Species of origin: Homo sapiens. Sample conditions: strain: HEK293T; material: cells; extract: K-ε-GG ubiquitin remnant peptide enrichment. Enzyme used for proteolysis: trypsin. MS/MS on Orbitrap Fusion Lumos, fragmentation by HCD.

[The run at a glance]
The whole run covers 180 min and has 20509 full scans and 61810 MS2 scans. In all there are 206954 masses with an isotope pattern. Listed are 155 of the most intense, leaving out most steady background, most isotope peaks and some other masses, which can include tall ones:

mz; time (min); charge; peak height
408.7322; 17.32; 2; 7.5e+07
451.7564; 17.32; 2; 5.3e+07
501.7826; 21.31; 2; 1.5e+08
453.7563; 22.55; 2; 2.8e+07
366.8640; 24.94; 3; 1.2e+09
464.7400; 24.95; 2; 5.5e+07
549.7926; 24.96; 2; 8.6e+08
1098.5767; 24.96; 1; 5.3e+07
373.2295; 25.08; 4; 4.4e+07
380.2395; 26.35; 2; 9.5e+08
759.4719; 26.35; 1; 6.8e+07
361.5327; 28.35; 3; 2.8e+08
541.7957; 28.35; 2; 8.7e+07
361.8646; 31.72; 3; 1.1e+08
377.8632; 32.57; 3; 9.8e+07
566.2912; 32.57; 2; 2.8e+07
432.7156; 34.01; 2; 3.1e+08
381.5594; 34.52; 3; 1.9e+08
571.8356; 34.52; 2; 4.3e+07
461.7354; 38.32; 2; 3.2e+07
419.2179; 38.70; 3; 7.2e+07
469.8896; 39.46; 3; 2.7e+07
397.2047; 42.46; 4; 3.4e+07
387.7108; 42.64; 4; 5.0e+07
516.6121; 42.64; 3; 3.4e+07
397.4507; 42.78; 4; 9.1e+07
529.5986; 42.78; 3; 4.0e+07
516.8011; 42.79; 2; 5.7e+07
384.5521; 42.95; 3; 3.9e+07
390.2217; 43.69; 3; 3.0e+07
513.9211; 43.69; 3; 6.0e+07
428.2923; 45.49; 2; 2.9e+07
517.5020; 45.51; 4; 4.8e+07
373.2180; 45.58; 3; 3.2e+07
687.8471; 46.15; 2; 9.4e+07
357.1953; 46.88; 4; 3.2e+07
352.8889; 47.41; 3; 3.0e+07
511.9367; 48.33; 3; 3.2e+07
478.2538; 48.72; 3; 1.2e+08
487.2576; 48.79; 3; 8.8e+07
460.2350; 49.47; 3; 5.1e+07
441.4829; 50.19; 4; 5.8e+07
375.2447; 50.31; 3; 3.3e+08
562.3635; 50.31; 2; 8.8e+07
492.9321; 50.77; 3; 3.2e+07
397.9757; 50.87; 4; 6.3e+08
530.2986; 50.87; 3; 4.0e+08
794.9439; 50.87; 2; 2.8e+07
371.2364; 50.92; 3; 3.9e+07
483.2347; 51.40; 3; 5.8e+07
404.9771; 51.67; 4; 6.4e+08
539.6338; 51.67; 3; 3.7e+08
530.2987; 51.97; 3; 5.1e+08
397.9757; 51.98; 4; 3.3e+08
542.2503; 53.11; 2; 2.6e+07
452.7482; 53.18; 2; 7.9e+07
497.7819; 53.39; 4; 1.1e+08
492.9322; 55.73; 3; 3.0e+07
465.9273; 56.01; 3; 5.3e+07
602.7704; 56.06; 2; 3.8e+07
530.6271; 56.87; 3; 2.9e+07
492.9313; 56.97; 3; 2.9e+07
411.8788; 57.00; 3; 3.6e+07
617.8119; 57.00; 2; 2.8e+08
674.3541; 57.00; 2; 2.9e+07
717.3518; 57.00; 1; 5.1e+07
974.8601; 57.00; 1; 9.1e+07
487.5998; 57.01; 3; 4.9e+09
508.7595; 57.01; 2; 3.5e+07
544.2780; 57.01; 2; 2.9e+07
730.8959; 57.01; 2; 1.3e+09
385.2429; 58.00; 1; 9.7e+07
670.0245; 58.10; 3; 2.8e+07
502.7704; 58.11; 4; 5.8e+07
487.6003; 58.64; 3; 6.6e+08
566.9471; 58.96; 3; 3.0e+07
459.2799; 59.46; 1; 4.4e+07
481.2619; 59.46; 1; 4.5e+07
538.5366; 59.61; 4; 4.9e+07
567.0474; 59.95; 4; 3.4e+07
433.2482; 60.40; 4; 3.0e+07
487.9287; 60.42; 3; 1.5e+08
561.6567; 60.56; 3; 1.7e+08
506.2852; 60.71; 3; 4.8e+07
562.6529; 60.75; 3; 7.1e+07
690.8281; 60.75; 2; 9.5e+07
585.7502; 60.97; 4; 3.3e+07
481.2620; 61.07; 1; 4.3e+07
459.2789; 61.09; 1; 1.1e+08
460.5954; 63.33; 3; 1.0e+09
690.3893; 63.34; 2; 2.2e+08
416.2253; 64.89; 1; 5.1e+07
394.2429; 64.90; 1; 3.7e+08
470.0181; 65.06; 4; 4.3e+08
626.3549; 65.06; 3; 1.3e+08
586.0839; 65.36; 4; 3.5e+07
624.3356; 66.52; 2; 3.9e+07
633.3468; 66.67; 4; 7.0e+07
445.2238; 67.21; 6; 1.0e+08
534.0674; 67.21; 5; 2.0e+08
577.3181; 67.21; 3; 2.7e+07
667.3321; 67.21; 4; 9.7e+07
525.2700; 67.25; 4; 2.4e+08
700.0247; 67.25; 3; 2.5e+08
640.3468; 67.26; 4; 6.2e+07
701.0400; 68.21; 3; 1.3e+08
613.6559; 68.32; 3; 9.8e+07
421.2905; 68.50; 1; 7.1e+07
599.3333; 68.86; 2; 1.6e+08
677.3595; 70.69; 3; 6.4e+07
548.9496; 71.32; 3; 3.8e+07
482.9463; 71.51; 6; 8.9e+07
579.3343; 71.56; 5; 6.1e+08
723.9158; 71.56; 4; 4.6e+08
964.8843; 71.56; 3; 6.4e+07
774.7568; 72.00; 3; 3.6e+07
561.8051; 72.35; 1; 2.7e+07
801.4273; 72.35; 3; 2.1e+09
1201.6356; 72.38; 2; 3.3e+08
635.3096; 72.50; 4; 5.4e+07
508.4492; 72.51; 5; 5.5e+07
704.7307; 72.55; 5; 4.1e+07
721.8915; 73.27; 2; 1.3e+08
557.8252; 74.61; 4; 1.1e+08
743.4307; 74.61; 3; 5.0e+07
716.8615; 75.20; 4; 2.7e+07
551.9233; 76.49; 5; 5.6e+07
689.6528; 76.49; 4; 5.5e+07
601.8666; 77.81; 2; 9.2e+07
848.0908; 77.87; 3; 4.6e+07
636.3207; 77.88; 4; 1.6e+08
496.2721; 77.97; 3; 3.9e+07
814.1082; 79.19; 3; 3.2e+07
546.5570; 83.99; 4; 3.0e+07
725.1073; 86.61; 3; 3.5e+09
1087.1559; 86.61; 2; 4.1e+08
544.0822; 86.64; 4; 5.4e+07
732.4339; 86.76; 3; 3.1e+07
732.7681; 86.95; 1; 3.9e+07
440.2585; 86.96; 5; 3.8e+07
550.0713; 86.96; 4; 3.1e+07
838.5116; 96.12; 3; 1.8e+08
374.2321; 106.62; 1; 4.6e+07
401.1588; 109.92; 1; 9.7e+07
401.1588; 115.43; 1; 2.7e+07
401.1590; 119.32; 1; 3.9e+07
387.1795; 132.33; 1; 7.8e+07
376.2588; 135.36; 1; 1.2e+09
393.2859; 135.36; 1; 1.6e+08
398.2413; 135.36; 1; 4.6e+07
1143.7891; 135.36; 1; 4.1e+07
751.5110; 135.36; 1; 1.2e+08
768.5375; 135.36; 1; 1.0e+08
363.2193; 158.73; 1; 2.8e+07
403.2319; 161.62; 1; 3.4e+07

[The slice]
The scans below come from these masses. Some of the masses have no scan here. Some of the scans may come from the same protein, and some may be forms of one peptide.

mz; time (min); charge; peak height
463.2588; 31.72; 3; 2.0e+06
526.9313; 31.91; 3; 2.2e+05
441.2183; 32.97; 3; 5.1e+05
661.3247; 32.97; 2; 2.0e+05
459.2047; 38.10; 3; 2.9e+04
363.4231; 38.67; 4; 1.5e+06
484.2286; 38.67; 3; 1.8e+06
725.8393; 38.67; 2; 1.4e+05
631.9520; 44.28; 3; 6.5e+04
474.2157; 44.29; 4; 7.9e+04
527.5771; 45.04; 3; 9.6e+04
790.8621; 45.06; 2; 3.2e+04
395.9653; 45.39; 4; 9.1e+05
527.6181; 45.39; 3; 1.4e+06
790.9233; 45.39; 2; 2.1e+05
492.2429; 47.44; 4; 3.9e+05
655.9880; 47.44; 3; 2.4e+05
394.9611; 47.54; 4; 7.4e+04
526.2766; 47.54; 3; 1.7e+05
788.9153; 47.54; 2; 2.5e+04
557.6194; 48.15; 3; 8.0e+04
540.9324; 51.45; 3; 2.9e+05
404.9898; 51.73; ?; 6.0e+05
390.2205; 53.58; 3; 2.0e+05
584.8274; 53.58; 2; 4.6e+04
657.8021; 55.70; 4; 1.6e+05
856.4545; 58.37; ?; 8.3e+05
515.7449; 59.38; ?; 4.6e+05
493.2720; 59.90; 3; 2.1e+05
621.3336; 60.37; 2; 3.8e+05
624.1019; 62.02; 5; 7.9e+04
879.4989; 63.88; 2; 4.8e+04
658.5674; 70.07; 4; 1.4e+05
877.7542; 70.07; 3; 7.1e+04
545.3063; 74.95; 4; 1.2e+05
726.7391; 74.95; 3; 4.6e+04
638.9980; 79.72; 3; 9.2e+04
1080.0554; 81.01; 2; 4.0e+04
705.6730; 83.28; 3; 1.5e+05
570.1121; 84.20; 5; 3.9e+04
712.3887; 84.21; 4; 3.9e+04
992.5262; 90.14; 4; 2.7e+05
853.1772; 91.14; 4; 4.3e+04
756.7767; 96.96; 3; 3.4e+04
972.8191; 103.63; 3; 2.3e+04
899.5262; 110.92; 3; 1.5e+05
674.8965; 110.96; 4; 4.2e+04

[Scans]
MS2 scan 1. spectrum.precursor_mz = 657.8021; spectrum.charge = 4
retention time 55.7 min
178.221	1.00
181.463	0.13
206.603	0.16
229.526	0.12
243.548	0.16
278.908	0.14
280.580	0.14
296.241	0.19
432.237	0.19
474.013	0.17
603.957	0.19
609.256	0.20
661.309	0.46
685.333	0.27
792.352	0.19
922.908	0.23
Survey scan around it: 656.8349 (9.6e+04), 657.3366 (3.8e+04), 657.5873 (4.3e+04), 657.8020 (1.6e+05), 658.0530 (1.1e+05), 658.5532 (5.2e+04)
Hits: {"DREVNAVDSEHEK[GG]NVMNDAWR": "probable"}
Source protein: Insulin-degrading enzyme (IDE, P14735)
Ions assigned:
  432.237 y3
  661.309 y5
  685.333 b6
  792.352 y6
  922.908 y14^2+

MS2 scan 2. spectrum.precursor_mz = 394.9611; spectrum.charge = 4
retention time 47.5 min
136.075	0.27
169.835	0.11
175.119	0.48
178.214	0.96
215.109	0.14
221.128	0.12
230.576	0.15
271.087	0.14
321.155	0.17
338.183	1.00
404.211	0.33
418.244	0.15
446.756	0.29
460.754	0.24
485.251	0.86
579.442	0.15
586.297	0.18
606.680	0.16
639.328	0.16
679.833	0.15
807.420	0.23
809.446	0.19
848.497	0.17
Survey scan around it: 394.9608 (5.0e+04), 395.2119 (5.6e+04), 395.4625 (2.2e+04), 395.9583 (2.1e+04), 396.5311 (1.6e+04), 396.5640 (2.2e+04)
Hits: {"IK[GG]QHEGLATFYR": "secure"}
Source protein: 2',5'-phosphodiesterase 12 (PDE12, Q6L8Q7)
Ions assigned:
  136.075 immonium Y
  175.119 y1
  321.155 y2-NH3
  338.183 y2
  404.211 b6^2+
  460.754 b7^2+
  485.251 y3
  586.297 y4
  639.328 y5-H2O
  807.420 b6
  809.446 y7-H2O

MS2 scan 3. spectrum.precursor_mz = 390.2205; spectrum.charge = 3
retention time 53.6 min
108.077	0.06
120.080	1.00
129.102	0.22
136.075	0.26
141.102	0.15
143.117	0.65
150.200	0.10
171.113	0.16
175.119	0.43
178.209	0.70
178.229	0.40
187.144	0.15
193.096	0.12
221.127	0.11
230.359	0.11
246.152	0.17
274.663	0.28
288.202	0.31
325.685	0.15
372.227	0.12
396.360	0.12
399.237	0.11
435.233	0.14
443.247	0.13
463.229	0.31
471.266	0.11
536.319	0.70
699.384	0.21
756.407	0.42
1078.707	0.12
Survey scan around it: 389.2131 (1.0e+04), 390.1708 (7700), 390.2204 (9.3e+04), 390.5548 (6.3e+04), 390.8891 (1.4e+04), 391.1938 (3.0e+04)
Hits: {"AVK[GG]GYFTLR": "secure"}
Source protein: General transcription factor 3C polypeptide 4 (GTF3C4, Q9UKN8)
Ions assigned:
  120.080 immonium F
  136.075 immonium Y
  143.117 a2
  171.113 b2
  175.119 y1
  288.202 y2
  372.227 y3-NH3
  399.237 internal VK[GG]G
  463.229 internal K[GG]GY
  536.319 y4
  699.384 y5
  756.407 y6

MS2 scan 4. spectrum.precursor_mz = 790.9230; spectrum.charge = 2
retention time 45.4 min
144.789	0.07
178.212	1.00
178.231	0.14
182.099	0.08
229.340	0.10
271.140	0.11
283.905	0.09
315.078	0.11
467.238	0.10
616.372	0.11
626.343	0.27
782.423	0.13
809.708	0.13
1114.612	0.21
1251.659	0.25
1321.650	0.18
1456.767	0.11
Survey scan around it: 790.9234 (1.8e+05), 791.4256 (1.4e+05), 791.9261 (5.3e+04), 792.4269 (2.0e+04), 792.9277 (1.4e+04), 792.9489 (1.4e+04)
Hits: {"SK[GG]HLQEQLNELK": "probable"}
Source protein: Merlin (NF2, P35240)
Ions assigned:
  467.238 b3
  616.372 y5
  626.343 y10^2+
  782.423 precursor-NH3^2+
  1114.612 y9
  1251.659 y10
  1321.650 b10

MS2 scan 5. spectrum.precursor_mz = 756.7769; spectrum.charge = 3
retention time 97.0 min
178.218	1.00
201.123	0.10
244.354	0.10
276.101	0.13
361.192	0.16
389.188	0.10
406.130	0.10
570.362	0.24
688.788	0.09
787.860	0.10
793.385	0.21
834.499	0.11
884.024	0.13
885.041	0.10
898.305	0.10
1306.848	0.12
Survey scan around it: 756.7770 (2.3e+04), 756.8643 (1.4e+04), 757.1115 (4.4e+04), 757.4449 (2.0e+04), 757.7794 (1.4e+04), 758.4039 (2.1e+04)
Hits: {"MSGLIVGSAFGPIK[GG]ILPVNLK": "probable"}
Source protein: General transcription factor 3C polypeptide 4 (GTF3C4, Q9UKN8)
Ions assigned:
  276.101 b3
  361.192 a4
  389.188 b4
  570.362 y5
  834.499 y15^2+
  884.024 y16^2+

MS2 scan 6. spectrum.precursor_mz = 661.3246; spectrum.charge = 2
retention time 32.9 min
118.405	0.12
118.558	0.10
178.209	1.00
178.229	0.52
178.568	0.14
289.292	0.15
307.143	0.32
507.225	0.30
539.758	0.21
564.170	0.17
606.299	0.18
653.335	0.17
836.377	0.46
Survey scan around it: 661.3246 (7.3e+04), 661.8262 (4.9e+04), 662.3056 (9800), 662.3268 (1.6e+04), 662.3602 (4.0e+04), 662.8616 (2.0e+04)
Hits: {"VGSK[GG]TEVAEC[Carbamidomethyl]K": "secure"}
Source protein: General transcription factor 3C polypeptide 4 (GTF3C4, Q9UKN8)
Ions assigned:
  307.143 y2
  507.225 y4
  539.758 y8^2+
  606.299 y5
  836.377 y7

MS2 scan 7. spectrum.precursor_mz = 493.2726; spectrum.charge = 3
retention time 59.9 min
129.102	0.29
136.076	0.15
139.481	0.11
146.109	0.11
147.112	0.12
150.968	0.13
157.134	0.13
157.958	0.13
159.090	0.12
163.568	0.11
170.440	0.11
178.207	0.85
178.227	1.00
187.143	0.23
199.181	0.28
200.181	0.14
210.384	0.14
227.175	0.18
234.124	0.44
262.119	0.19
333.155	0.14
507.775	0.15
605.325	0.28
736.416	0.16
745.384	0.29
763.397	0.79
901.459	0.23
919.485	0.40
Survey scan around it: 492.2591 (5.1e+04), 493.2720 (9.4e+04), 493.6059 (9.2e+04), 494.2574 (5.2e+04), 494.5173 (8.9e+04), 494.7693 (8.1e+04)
Hits: {"NFALLGVGTSK[GG]EK": "secure"}
Source protein: Ubiquitin-like modifier-activating enzyme 6 (UBA6, A0AVT1)
Ions assigned:
  129.102 y1-H2O
  147.112 y1
  199.181 internal LL-CO
  227.175 internal LL
  234.124 a2
  262.119 b2
  333.155 b3
  507.775 y9-H2O^2+
  605.325 y4
  745.384 y6-H2O
  763.397 y6
  919.485 y8

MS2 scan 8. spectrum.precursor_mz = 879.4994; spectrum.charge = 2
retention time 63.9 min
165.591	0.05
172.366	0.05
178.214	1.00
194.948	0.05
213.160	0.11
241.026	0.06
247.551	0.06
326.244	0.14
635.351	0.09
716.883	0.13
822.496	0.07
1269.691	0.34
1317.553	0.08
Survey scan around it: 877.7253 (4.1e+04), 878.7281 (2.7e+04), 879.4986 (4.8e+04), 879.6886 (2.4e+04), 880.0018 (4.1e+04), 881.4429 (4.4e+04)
Hits: {"LVLYPSAQEK[GG]VLQR": "uncertain"}
Source protein: 2',5'-phosphodiesterase 12 (PDE12, Q6L8Q7), if the peptide is right
Ions assigned:
  213.160 b2
  326.244 b3
  635.351 y10^2+
  716.883 y11^2+
  1269.691 y10

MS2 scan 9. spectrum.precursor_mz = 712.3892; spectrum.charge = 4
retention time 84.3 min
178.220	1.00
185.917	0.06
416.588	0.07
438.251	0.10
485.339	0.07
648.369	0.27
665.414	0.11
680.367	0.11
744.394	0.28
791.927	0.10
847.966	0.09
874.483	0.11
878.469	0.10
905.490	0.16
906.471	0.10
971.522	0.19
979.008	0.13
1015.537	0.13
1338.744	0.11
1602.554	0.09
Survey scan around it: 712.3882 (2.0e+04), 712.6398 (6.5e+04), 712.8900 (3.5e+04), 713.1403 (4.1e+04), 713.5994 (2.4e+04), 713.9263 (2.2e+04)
Hits: {"RPPSPIK[GG]FDLNEPLHLSFLQNAAK": "probable"}
Source protein: Ubiquitin-like modifier-activating enzyme 6 (UBA6, A0AVT1)
Ions assigned:
  438.251 b4
  847.966 y15^2+
  878.469 y8
  905.490 y16^2+
  979.008 y17^2+
  1338.744 y12

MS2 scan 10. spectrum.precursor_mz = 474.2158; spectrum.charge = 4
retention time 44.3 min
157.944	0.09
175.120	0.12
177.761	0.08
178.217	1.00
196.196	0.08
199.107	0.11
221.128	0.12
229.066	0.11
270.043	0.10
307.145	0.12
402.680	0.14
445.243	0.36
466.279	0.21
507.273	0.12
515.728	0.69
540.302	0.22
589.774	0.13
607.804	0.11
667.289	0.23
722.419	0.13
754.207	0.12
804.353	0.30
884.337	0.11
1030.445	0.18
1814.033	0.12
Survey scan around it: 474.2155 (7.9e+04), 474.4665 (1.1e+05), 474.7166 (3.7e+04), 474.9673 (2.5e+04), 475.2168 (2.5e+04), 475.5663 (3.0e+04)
Hits: {"MNK[GG]QTFPEHC[Carbamidomethyl]SLC[Carbamidomethyl]K": "probable"}
Source protein: General transcription factor 3C polypeptide 4 (GTF3C4, Q9UKN8)
Ions assigned:
  229.066 b2-NH3
  307.145 y2
  402.680 y6^2+
  515.728 y8^2+
  667.289 y5
  804.353 y6
  1030.445 y8

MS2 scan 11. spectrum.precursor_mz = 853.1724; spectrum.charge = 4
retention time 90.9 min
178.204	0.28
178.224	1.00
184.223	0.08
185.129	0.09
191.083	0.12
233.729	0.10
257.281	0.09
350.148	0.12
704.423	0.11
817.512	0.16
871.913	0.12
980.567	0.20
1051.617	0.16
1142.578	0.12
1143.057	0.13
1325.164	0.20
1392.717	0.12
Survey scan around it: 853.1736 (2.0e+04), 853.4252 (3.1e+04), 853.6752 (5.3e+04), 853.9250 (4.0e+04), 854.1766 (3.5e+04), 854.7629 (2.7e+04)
Hits: {"YWGEIISQQYNFDRDNTEVAYLK[GG]TLTK": "uncertain"}
Source protein: Insulin-degrading enzyme (IDE, P14735), if the peptide is right
Ions assigned:
  350.148 b2
  704.423 y5
  817.512 y6
  980.567 y7
  1051.617 y8

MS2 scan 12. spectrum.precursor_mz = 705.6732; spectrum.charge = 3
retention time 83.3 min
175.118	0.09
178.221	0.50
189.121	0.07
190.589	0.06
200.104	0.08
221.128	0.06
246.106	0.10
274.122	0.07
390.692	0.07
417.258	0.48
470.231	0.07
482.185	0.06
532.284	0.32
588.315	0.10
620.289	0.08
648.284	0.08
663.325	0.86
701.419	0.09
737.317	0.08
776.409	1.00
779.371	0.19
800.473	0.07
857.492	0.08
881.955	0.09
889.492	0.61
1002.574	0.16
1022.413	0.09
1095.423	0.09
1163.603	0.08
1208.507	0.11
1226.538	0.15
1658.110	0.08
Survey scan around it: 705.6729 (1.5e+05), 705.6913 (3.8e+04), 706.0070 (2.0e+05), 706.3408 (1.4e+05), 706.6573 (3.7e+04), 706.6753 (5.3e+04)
Hits: {"SGTFC[Carbamidomethyl]LADTC[Carbamidomethyl]LLLMDK[GG]R": "secure"}
Source protein: Tyrosine-protein phosphatase non-receptor type 1 (PTPN1, P18031)
Ions assigned:
  175.118 y1
  246.106 b3
  274.122 internal C[Carbamidomethyl]L
  417.258 y2
  532.284 y3
  648.284 b6-H2O
  663.325 y4
  737.317 b7
  776.409 y5
  889.492 y6
  1002.574 y7
  1095.423 b10-H2O
  1208.507 b11-H2O
  1226.538 b11

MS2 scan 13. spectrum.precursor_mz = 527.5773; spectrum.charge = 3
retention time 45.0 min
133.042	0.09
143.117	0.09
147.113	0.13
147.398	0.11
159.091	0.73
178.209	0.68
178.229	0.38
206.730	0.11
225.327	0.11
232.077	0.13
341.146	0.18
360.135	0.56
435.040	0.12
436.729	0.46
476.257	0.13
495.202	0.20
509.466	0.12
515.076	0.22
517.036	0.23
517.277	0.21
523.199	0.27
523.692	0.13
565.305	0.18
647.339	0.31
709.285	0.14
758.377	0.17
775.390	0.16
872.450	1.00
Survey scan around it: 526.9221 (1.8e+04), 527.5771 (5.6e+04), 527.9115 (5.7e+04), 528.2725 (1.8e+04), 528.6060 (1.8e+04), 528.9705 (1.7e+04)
Hits: {"C[Carbamidomethyl]AQYWPQK[GG]EEK": "probable"}
Source protein: Tyrosine-protein phosphatase non-receptor type 1 (PTPN1, P18031)
Ions assigned:
  133.042 a1
  147.113 y1
  159.091 immonium W
  232.077 b2
  360.135 b3
  436.729 y6^2+
  495.202 a4
  523.199 b4
  647.339 y4
  709.285 b5
  758.377 y5-NH3
  775.390 y5
  872.450 y6

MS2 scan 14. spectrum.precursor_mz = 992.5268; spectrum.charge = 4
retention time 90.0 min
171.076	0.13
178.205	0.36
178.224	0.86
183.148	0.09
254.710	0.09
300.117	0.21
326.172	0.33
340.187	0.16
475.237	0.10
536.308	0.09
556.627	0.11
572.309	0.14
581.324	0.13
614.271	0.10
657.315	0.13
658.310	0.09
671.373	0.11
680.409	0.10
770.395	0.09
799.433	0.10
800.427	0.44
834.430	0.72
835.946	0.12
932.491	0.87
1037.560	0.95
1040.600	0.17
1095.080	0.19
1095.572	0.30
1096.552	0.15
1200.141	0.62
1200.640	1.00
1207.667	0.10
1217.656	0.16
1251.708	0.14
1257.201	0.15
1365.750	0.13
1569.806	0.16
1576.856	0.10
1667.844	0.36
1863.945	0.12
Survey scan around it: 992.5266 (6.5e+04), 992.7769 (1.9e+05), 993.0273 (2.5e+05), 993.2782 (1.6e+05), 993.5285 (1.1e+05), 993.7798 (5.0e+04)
Hits: {"STEPELIQVK[GG]SELPLDPLPVPTEEGNPLLK[GG]HYR": "outside chance"}
Source protein: Neutral amino acid transporter B(0) (SLC1A5, Q15758), if the peptide is right
Ions assigned:
  171.076 b2-H2O
  300.117 b3-H2O
  326.172 internal PLD
  340.187 internal PEL
  475.237 y3
  536.308 internal PLDPL
  556.627 y13^3+
  657.315 b6
  770.395 b7
  800.427 y20^3+
  834.430 y13^2+
  932.491 y15^2+
  1037.560 y17^2+
  1040.600 y7
  1095.080 y18^2+
  1200.141 y20^2+
  1200.640 y20^2+ isotope
  1667.844 y13
  1863.945 y15

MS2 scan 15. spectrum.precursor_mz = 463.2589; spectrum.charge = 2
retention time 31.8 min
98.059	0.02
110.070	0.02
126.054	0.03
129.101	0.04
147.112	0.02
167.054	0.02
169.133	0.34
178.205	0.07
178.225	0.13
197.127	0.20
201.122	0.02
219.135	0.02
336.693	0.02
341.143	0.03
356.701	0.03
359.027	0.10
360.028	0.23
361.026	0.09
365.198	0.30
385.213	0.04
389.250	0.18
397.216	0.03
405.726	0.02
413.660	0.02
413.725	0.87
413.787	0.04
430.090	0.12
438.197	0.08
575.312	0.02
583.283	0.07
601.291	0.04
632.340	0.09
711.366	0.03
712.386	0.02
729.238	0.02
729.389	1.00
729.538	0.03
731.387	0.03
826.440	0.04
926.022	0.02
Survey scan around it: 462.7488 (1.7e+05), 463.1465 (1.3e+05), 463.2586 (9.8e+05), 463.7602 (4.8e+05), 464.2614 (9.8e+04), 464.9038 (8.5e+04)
Hits: no peptide assigned

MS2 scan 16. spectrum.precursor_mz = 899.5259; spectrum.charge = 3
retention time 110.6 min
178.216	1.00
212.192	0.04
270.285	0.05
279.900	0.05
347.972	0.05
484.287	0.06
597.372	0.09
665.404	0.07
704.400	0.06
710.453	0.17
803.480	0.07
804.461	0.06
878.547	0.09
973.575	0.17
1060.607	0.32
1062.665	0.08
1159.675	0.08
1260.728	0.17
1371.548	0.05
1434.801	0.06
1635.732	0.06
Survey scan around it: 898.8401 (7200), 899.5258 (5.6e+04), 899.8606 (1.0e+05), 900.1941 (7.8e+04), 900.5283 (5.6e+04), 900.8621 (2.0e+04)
Hits: {"IAGK[GG]IIPAIATTTATVSGLVALEMIK": "probable"}
Source protein: Ubiquitin-like modifier-activating enzyme 6 (UBA6, A0AVT1)
Ions assigned:
  484.287 b4
  597.372 b5
  704.400 y6
  710.453 b6
  878.547 b8
  973.575 y9
  1060.607 y10
  1062.665 b10
  1159.675 y11
  1260.728 y12

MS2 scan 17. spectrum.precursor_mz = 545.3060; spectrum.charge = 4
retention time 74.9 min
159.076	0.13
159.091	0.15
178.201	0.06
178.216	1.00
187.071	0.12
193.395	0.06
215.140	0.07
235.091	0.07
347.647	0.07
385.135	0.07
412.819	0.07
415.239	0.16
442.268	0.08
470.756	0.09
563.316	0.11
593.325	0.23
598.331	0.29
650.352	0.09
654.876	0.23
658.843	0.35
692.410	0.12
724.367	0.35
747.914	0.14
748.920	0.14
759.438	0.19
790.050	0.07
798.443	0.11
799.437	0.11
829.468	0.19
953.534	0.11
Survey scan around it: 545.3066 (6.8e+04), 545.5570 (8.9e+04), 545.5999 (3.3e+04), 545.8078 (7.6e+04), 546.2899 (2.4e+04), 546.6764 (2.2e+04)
Hits: {"VQEIITWLK[GG]GHPVSTLSR": "probable"}
Source protein: 5'-3' exoribonuclease 1 (XRN1, Q8IZH2)
Ions assigned:
  159.091 immonium W
  563.316 y5
  598.331 y10^2+
  654.876 y11^2+
  747.914 y12^2+
  759.438 y7
  798.443 y13^2+
  799.437 b13-H2O^2+
  953.534 y9

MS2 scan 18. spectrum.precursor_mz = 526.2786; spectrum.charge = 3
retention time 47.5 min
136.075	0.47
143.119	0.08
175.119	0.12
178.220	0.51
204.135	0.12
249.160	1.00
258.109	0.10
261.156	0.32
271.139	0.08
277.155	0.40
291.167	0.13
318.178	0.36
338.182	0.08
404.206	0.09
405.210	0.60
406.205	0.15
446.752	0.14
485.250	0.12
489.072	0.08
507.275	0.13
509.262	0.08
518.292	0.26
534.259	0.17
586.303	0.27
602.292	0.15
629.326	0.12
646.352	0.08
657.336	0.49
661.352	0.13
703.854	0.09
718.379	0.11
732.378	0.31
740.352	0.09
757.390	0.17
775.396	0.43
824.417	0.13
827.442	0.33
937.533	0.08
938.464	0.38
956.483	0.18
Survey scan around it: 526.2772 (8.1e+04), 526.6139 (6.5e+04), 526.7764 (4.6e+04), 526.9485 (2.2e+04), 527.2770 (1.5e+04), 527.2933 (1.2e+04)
The same neutral mass as scan 2, at another charge and at about the same time. Recurring here: scan 2's b6^2+, y1, y2, y3 and y4.
Hits: {"IK[GG]QHEGLATFYR": "secure"}
Source protein: 2',5'-phosphodiesterase 12 (PDE12, Q6L8Q7)
Ions assigned:
  136.075 immonium Y
  175.119 y1
  338.182 y2
  404.206 b6^2+
  485.250 y3
  586.303 y4
  602.292 y10-H2O^2+
  657.336 y5
  732.378 y11^2+
  827.442 y7
  956.483 y8

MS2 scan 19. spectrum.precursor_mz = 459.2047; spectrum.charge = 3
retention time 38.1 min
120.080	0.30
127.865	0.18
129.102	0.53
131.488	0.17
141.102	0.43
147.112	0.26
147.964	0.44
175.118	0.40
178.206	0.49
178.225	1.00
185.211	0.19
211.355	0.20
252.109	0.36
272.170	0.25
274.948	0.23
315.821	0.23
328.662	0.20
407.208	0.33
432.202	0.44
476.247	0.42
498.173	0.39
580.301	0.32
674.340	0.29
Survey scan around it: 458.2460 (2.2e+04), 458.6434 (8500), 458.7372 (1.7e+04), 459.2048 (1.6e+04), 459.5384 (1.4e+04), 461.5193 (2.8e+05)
Hits: {"HNMDFGK[GG]C[Carbamidomethyl]PR": "secure"}
Source protein: C-Maf-inducing protein (CMIP, Q8IY22)
Ions assigned:
  120.080 immonium F
  175.118 y1
  252.109 b2
  272.170 y2
  432.202 y3
  498.173 b4
  674.340 y4

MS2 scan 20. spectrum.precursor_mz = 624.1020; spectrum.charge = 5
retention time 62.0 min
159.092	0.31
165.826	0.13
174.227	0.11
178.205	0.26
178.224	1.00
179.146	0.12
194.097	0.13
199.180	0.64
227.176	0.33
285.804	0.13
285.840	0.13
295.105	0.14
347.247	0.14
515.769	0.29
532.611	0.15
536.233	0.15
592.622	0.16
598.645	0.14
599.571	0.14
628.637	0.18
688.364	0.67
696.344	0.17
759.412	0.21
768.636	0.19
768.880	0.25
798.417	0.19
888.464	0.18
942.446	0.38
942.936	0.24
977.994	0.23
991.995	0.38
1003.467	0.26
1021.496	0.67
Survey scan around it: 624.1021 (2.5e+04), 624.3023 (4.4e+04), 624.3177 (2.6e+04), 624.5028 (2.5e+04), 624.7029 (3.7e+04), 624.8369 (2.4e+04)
Hits: {"[Acetyl]-SKEERPGREEILEC[Carbamidomethyl]QVMWEPDSKK[GG]": "uncertain", "[Acetyl]-SKEERPGREEILEC[Carbamidomethyl]QVMWEPDSK[GG]K": "outside chance"}
Localization is not certain.
Source protein: Acetoacetyl-CoA synthetase (AACS, Q86V21)
Ions assigned (top candidate):
  159.092 immonium W
  194.097 b3^2+
  532.611 b13^3+
  628.637 b15^3+
  688.364 y5
  798.417 b13^2+
  942.446 b15^2+
  991.995 b16^2+
  1003.467 y7

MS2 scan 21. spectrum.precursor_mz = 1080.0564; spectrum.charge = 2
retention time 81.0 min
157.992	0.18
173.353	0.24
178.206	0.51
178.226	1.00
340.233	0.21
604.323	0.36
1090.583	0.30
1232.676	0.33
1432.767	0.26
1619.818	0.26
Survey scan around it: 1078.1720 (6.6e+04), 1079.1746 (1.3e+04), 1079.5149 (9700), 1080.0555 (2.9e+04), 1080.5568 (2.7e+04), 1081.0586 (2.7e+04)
Hits: {"IVQAEGEAEAAK[GG]MLGEALSK": "uncertain"}
Source protein: Prohibitin-2 (PHB2, Q99623), if the peptide is right
Ions assigned:
  604.323 y6
  1090.583 y9
  1232.676 y11
  1432.767 y13

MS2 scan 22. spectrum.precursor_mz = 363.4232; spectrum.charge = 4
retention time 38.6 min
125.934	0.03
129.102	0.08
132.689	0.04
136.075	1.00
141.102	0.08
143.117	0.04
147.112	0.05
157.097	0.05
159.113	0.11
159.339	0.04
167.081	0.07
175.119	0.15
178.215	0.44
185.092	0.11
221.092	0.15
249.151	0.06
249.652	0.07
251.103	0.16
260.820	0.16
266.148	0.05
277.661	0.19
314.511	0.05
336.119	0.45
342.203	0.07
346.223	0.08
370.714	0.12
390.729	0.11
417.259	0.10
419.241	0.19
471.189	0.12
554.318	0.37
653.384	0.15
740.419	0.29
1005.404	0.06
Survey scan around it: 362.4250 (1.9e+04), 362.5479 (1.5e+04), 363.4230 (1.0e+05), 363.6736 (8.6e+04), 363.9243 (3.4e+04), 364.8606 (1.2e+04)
Hits: {"YGDYDPSVHK[GG]R": "secure"}
Source protein: Merlin (NF2, P35240)
Ions assigned:
  136.075 immonium Y
  157.097 internal PS-CO
  167.081 internal PS-H2O
  175.119 y1
  185.092 internal PS
  221.092 b2
  277.661 y3^2+
  336.119 b3
  370.714 y5^2+
  417.259 y2
  419.241 y6^2+
  554.318 y3
  653.384 y4
  740.419 y5

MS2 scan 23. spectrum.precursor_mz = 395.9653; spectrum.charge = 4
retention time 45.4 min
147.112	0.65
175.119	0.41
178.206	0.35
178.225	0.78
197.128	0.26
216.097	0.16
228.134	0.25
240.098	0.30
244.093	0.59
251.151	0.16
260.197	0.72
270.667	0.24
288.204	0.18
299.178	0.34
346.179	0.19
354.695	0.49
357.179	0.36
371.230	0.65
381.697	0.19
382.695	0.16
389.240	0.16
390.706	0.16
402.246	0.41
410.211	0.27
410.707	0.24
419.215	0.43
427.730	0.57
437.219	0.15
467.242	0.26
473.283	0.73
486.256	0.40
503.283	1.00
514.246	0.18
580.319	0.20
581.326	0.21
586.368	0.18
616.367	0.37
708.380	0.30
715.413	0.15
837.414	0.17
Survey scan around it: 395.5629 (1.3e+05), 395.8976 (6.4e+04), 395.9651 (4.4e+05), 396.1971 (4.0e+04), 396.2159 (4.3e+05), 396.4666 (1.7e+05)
Hits: {"SK[GG]HLQEQLNELK": "secure"}
Source protein: Merlin (NF2, P35240)
Ions assigned:
  147.112 y1
  216.097 internal NE-CO
  228.134 internal LN
  244.093 internal NE
  251.151 internal HL
  260.197 y2
  346.179 b5-NH3^2+
  354.695 b5^2+
  357.179 internal LNE
  371.230 y3-H2O
  389.240 y3
  410.211 b6-H2O^2+
  419.215 b6^2+
  486.256 y4-NH3
  503.283 y4
  580.319 b4
  616.367 y5
  708.380 b5

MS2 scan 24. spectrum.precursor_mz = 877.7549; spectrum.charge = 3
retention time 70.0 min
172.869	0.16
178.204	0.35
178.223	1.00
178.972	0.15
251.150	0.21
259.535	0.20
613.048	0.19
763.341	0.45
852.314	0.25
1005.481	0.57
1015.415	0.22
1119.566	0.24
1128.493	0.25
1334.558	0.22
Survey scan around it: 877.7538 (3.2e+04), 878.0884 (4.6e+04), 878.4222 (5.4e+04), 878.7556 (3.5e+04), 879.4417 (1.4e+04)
Hits: {"LHQEDNDYINASLIK[GG]MEEAQR": "probable"}
Source protein: Tyrosine-protein phosphatase non-receptor type 1 (PTPN1, P18031)
Ions assigned:
  251.150 b2
  763.341 y6
  1005.481 y7
  1015.415 b8
  1128.493 b9

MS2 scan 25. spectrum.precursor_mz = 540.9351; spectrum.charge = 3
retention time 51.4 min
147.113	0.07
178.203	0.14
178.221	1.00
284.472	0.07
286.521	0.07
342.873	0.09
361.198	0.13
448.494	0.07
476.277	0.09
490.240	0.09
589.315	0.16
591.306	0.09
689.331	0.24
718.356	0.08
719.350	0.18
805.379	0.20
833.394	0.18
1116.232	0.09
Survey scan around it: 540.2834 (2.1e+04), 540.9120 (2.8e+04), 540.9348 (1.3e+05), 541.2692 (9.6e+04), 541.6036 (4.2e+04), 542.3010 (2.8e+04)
Hits: {"MK[GG]SLDVNQDSELK": "secure"}
Source protein: Protein S100-A13 (S100A13, Q99584)
Ions assigned:
  147.113 y1
  476.277 y4
  591.306 y5
  689.331 b5
  719.350 y6
  833.394 y7

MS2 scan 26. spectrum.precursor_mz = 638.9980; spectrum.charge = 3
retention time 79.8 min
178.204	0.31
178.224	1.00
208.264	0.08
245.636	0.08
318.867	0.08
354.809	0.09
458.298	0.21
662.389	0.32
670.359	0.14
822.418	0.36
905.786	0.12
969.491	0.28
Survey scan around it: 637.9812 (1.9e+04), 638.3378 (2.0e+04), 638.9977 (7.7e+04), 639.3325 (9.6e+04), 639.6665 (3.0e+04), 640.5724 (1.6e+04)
Hits: {"IDQK[GG]ALYFC[Carbamidomethyl]GFPTLK": "probable"}
Source protein: 5'-3' exoribonuclease 1 (XRN1, Q8IZH2)
Ions assigned:
  458.298 y4
  662.389 y6
  670.359 b5
  822.418 y7
  969.491 y8

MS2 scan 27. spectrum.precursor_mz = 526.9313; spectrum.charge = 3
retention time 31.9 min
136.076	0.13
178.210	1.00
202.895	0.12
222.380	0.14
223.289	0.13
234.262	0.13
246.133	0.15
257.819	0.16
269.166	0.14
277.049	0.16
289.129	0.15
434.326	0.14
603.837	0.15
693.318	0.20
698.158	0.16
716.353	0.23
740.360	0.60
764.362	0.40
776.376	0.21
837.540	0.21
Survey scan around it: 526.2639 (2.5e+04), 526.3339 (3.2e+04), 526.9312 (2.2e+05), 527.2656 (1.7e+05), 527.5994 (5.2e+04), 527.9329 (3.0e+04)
Hits: {"VGSK[GG]TEVAEC[Carbamidomethyl]KEK": "probable"}
Source protein: General transcription factor 3C polypeptide 4 (GTF3C4, Q9UKN8)
Ions assigned:
  693.318 y5
  716.353 b6
  740.360 y12^2+
  764.362 y6

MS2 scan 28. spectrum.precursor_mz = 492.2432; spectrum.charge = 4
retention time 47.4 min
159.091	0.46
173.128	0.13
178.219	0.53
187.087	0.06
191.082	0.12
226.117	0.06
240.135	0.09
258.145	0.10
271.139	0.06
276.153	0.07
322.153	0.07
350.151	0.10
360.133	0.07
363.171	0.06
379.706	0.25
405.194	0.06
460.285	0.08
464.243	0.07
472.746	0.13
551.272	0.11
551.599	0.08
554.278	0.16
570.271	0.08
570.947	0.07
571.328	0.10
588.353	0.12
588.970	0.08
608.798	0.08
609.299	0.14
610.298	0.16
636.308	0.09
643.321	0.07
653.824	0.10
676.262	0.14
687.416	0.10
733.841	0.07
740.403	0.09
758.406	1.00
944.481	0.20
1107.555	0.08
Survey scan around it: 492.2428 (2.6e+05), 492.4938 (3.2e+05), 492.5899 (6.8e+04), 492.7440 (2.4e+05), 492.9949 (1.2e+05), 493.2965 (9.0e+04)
Hits: {"GSLK[GG]C[Carbamidomethyl]AQYWPQKEEK": "secure"}
Source protein: Tyrosine-protein phosphatase non-receptor type 1 (PTPN1, P18031)
Ions assigned:
  159.091 immonium W
  226.117 internal PQ
  240.135 b3-H2O
  258.145 b3
  276.153 y2
  322.153 internal YW-CO
  350.151 internal YW
  360.133 internal C[Carbamidomethyl]AQ
  379.706 y6^2+
  405.194 y3
  472.746 y7^2+
  554.278 y8^2+
  570.271 y12^3+
  609.299 y9-H2O^2+
  653.824 y10^2+
  733.841 y11^2+
  758.406 y6
  944.481 y7
  1107.555 y8

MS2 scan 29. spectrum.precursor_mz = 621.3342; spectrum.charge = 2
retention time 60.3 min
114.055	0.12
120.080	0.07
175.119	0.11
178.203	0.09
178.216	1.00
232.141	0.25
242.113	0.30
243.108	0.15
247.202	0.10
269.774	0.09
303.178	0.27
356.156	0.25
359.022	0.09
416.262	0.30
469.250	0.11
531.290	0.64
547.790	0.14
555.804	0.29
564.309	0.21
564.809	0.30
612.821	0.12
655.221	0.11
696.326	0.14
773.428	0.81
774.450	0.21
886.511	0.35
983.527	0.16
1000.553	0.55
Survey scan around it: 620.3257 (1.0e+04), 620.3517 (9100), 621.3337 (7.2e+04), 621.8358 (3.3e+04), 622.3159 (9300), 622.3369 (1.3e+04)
Hits: {"[Acetyl]-AQNLK[GG]DLAGR": "secure"}
Source protein: Prohibitin-2 (PHB2, Q99623)
Ions assigned:
  114.055 b1
  175.119 y1
  232.141 y2
  242.113 b2
  243.108 internal QN
  303.178 y3
  356.156 b3
  416.262 y4
  531.290 y5
  555.804 y9-H2O^2+
  564.809 y9^2+
  612.821 precursor-NH3^2+
  773.428 y6
  886.511 y7
  983.527 y8-NH3
  1000.553 y8

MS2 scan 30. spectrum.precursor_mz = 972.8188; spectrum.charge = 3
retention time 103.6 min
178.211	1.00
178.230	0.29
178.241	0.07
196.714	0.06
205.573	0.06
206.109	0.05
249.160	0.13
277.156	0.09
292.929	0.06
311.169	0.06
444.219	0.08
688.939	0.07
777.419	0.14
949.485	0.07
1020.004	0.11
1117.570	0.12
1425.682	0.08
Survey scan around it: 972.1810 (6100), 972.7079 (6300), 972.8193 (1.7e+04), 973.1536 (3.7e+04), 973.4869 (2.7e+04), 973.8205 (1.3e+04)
Hits: {"YIMAGFPVC[Carbamidomethyl]PK[GG]LSLEFGDPASSLFR": "uncertain"}
Source protein: 2',5'-phosphodiesterase 12 (PDE12, Q6L8Q7), if the peptide is right
Ions assigned:
  249.160 a2
  277.156 b2
  777.419 y7
  949.485 y9
  1117.570 y19^2+
  1425.682 y13

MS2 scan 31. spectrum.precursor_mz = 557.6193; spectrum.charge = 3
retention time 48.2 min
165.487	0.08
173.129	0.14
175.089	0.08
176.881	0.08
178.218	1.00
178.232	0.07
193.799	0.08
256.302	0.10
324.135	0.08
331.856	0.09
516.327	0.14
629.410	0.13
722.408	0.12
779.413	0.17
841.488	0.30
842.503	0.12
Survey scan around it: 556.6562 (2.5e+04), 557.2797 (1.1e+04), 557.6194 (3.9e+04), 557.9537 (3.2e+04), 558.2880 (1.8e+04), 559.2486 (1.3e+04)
Hits: {"MASGHAFQPDLVK[GG]R": "uncertain"}
Source protein: Acetoacetyl-CoA synthetase (AACS, Q86V21), if the peptide is right
Ions assigned:
  175.089 a2
  516.327 y3
  629.410 y4
  841.488 y6

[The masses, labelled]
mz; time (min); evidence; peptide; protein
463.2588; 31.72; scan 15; unknown; -
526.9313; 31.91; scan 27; VGSK[GG]TEVAEC[Carbamidomethyl]KEK; GTF3C4
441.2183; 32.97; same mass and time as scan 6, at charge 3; VGSK[GG]TEVAEC[Carbamidomethyl]K; GTF3C4
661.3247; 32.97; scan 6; VGSK[GG]TEVAEC[Carbamidomethyl]K; GTF3C4
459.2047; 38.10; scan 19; HNMDFGK[GG]C[Carbamidomethyl]PR; CMIP
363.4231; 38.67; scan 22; YGDYDPSVHK[GG]R; NF2
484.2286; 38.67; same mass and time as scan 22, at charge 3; YGDYDPSVHK[GG]R; NF2
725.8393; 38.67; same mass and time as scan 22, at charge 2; YGDYDPSVHK[GG]R; NF2
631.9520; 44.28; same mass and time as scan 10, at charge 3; MNK[GG]QTFPEHC[Carbamidomethyl]SLC[Carbamidomethyl]K; GTF3C4
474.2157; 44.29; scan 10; MNK[GG]QTFPEHC[Carbamidomethyl]SLC[Carbamidomethyl]K; GTF3C4
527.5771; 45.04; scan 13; C[Carbamidomethyl]AQYWPQK[GG]EEK; PTPN1
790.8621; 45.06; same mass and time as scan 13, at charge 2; C[Carbamidomethyl]AQYWPQK[GG]EEK; PTPN1
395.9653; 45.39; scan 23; SK[GG]HLQEQLNELK; NF2
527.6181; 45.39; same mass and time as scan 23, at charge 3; SK[GG]HLQEQLNELK; NF2
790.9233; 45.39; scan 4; SK[GG]HLQEQLNELK; NF2
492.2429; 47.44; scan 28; GSLK[GG]C[Carbamidomethyl]AQYWPQKEEK; PTPN1
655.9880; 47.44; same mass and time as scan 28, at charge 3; GSLK[GG]C[Carbamidomethyl]AQYWPQKEEK; PTPN1
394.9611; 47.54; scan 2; IK[GG]QHEGLATFYR; PDE12
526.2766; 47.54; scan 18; IK[GG]QHEGLATFYR; PDE12
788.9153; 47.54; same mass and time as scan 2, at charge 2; IK[GG]QHEGLATFYR; PDE12
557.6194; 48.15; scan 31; MASGHAFQPDLVK[GG]R (uncertain); AACS, if the peptide is right
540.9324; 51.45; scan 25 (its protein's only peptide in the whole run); MK[GG]SLDVNQDSELK; S100A13 (rests on one peptide)
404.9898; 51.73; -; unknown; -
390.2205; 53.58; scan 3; AVK[GG]GYFTLR; GTF3C4
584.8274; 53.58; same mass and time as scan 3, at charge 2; AVK[GG]GYFTLR; GTF3C4
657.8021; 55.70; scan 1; DREVNAVDSEHEK[GG]NVMNDAWR; IDE
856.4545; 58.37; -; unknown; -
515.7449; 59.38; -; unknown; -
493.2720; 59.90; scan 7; NFALLGVGTSK[GG]EK; UBA6
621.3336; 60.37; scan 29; [Acetyl]-AQNLK[GG]DLAGR; PHB2
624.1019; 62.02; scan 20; [Acetyl]-SKEERPGREEILEC[Carbamidomethyl]QVMWEPDSKK[GG] (site uncertain); AACS
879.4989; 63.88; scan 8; LVLYPSAQEK[GG]VLQR (uncertain); PDE12, if the peptide is right
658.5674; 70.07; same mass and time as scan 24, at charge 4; LHQEDNDYINASLIK[GG]MEEAQR; PTPN1
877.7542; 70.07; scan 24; LHQEDNDYINASLIK[GG]MEEAQR; PTPN1
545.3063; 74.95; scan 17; VQEIITWLK[GG]GHPVSTLSR; XRN1
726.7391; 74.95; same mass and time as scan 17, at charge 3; VQEIITWLK[GG]GHPVSTLSR; XRN1
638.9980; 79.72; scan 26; IDQK[GG]ALYFC[Carbamidomethyl]GFPTLK; XRN1
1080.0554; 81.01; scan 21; IVQAEGEAEAAK[GG]MLGEALSK (uncertain); PHB2, if the peptide is right
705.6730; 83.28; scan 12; SGTFC[Carbamidomethyl]LADTC[Carbamidomethyl]LLLMDK[GG]R; PTPN1
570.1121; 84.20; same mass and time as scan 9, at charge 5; RPPSPIK[GG]FDLNEPLHLSFLQNAAK; UBA6
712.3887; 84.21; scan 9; RPPSPIK[GG]FDLNEPLHLSFLQNAAK; UBA6
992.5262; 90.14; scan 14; STEPELIQVK[GG]SELPLDPLPVPTEEGNPLLK[GG]HYR (only a guess); SLC1A5, if the peptide is right
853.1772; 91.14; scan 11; YWGEIISQQYNFDRDNTEVAYLK[GG]TLTK (uncertain); IDE, if the peptide is right
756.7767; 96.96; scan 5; MSGLIVGSAFGPIK[GG]ILPVNLK; GTF3C4
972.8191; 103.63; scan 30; YIMAGFPVC[Carbamidomethyl]PK[GG]LSLEFGDPASSLFR (uncertain); PDE12, if the peptide is right
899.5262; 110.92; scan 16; IAGK[GG]IIPAIATTTATVSGLVALEMIK; UBA6
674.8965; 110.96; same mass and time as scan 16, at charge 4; IAGK[GG]IIPAIATTTATVSGLVALEMIK; UBA6

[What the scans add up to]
- Scans 3, 5, 6, 10 and 27: 5 peptides of General transcription factor 3C polypeptide 4 (GTF3C4, Q9UKN8). These scans cover residues 120-132, 328-357 and 738-751 of its 822 residues.
- Scans 4, 22 and 23: 2 peptides of Merlin (NF2, P35240). These scans cover residues 150-160 and 532-543 of its 595 residues.
- Scans 7, 9 and 16: 3 peptides of Ubiquitin-like modifier-activating enzyme 6 (UBA6, A0AVT1). These scans cover residues 478-490, 740-763 and 886-911 of its 1052 residues.
- Scans 12, 13, 24 and 28: 4 peptides of Tyrosine-protein phosphatase non-receptor type 1 (PTPN1, P18031). These scans cover residues 59-79, 117-131 and 222-238 of its 435 residues.
- Scans 17 and 26: 2 peptides of 5'-3' exoribonuclease 1 (XRN1, Q8IZH2). These scans cover residues 649-663 and 1027-1044 of its 1706 residues.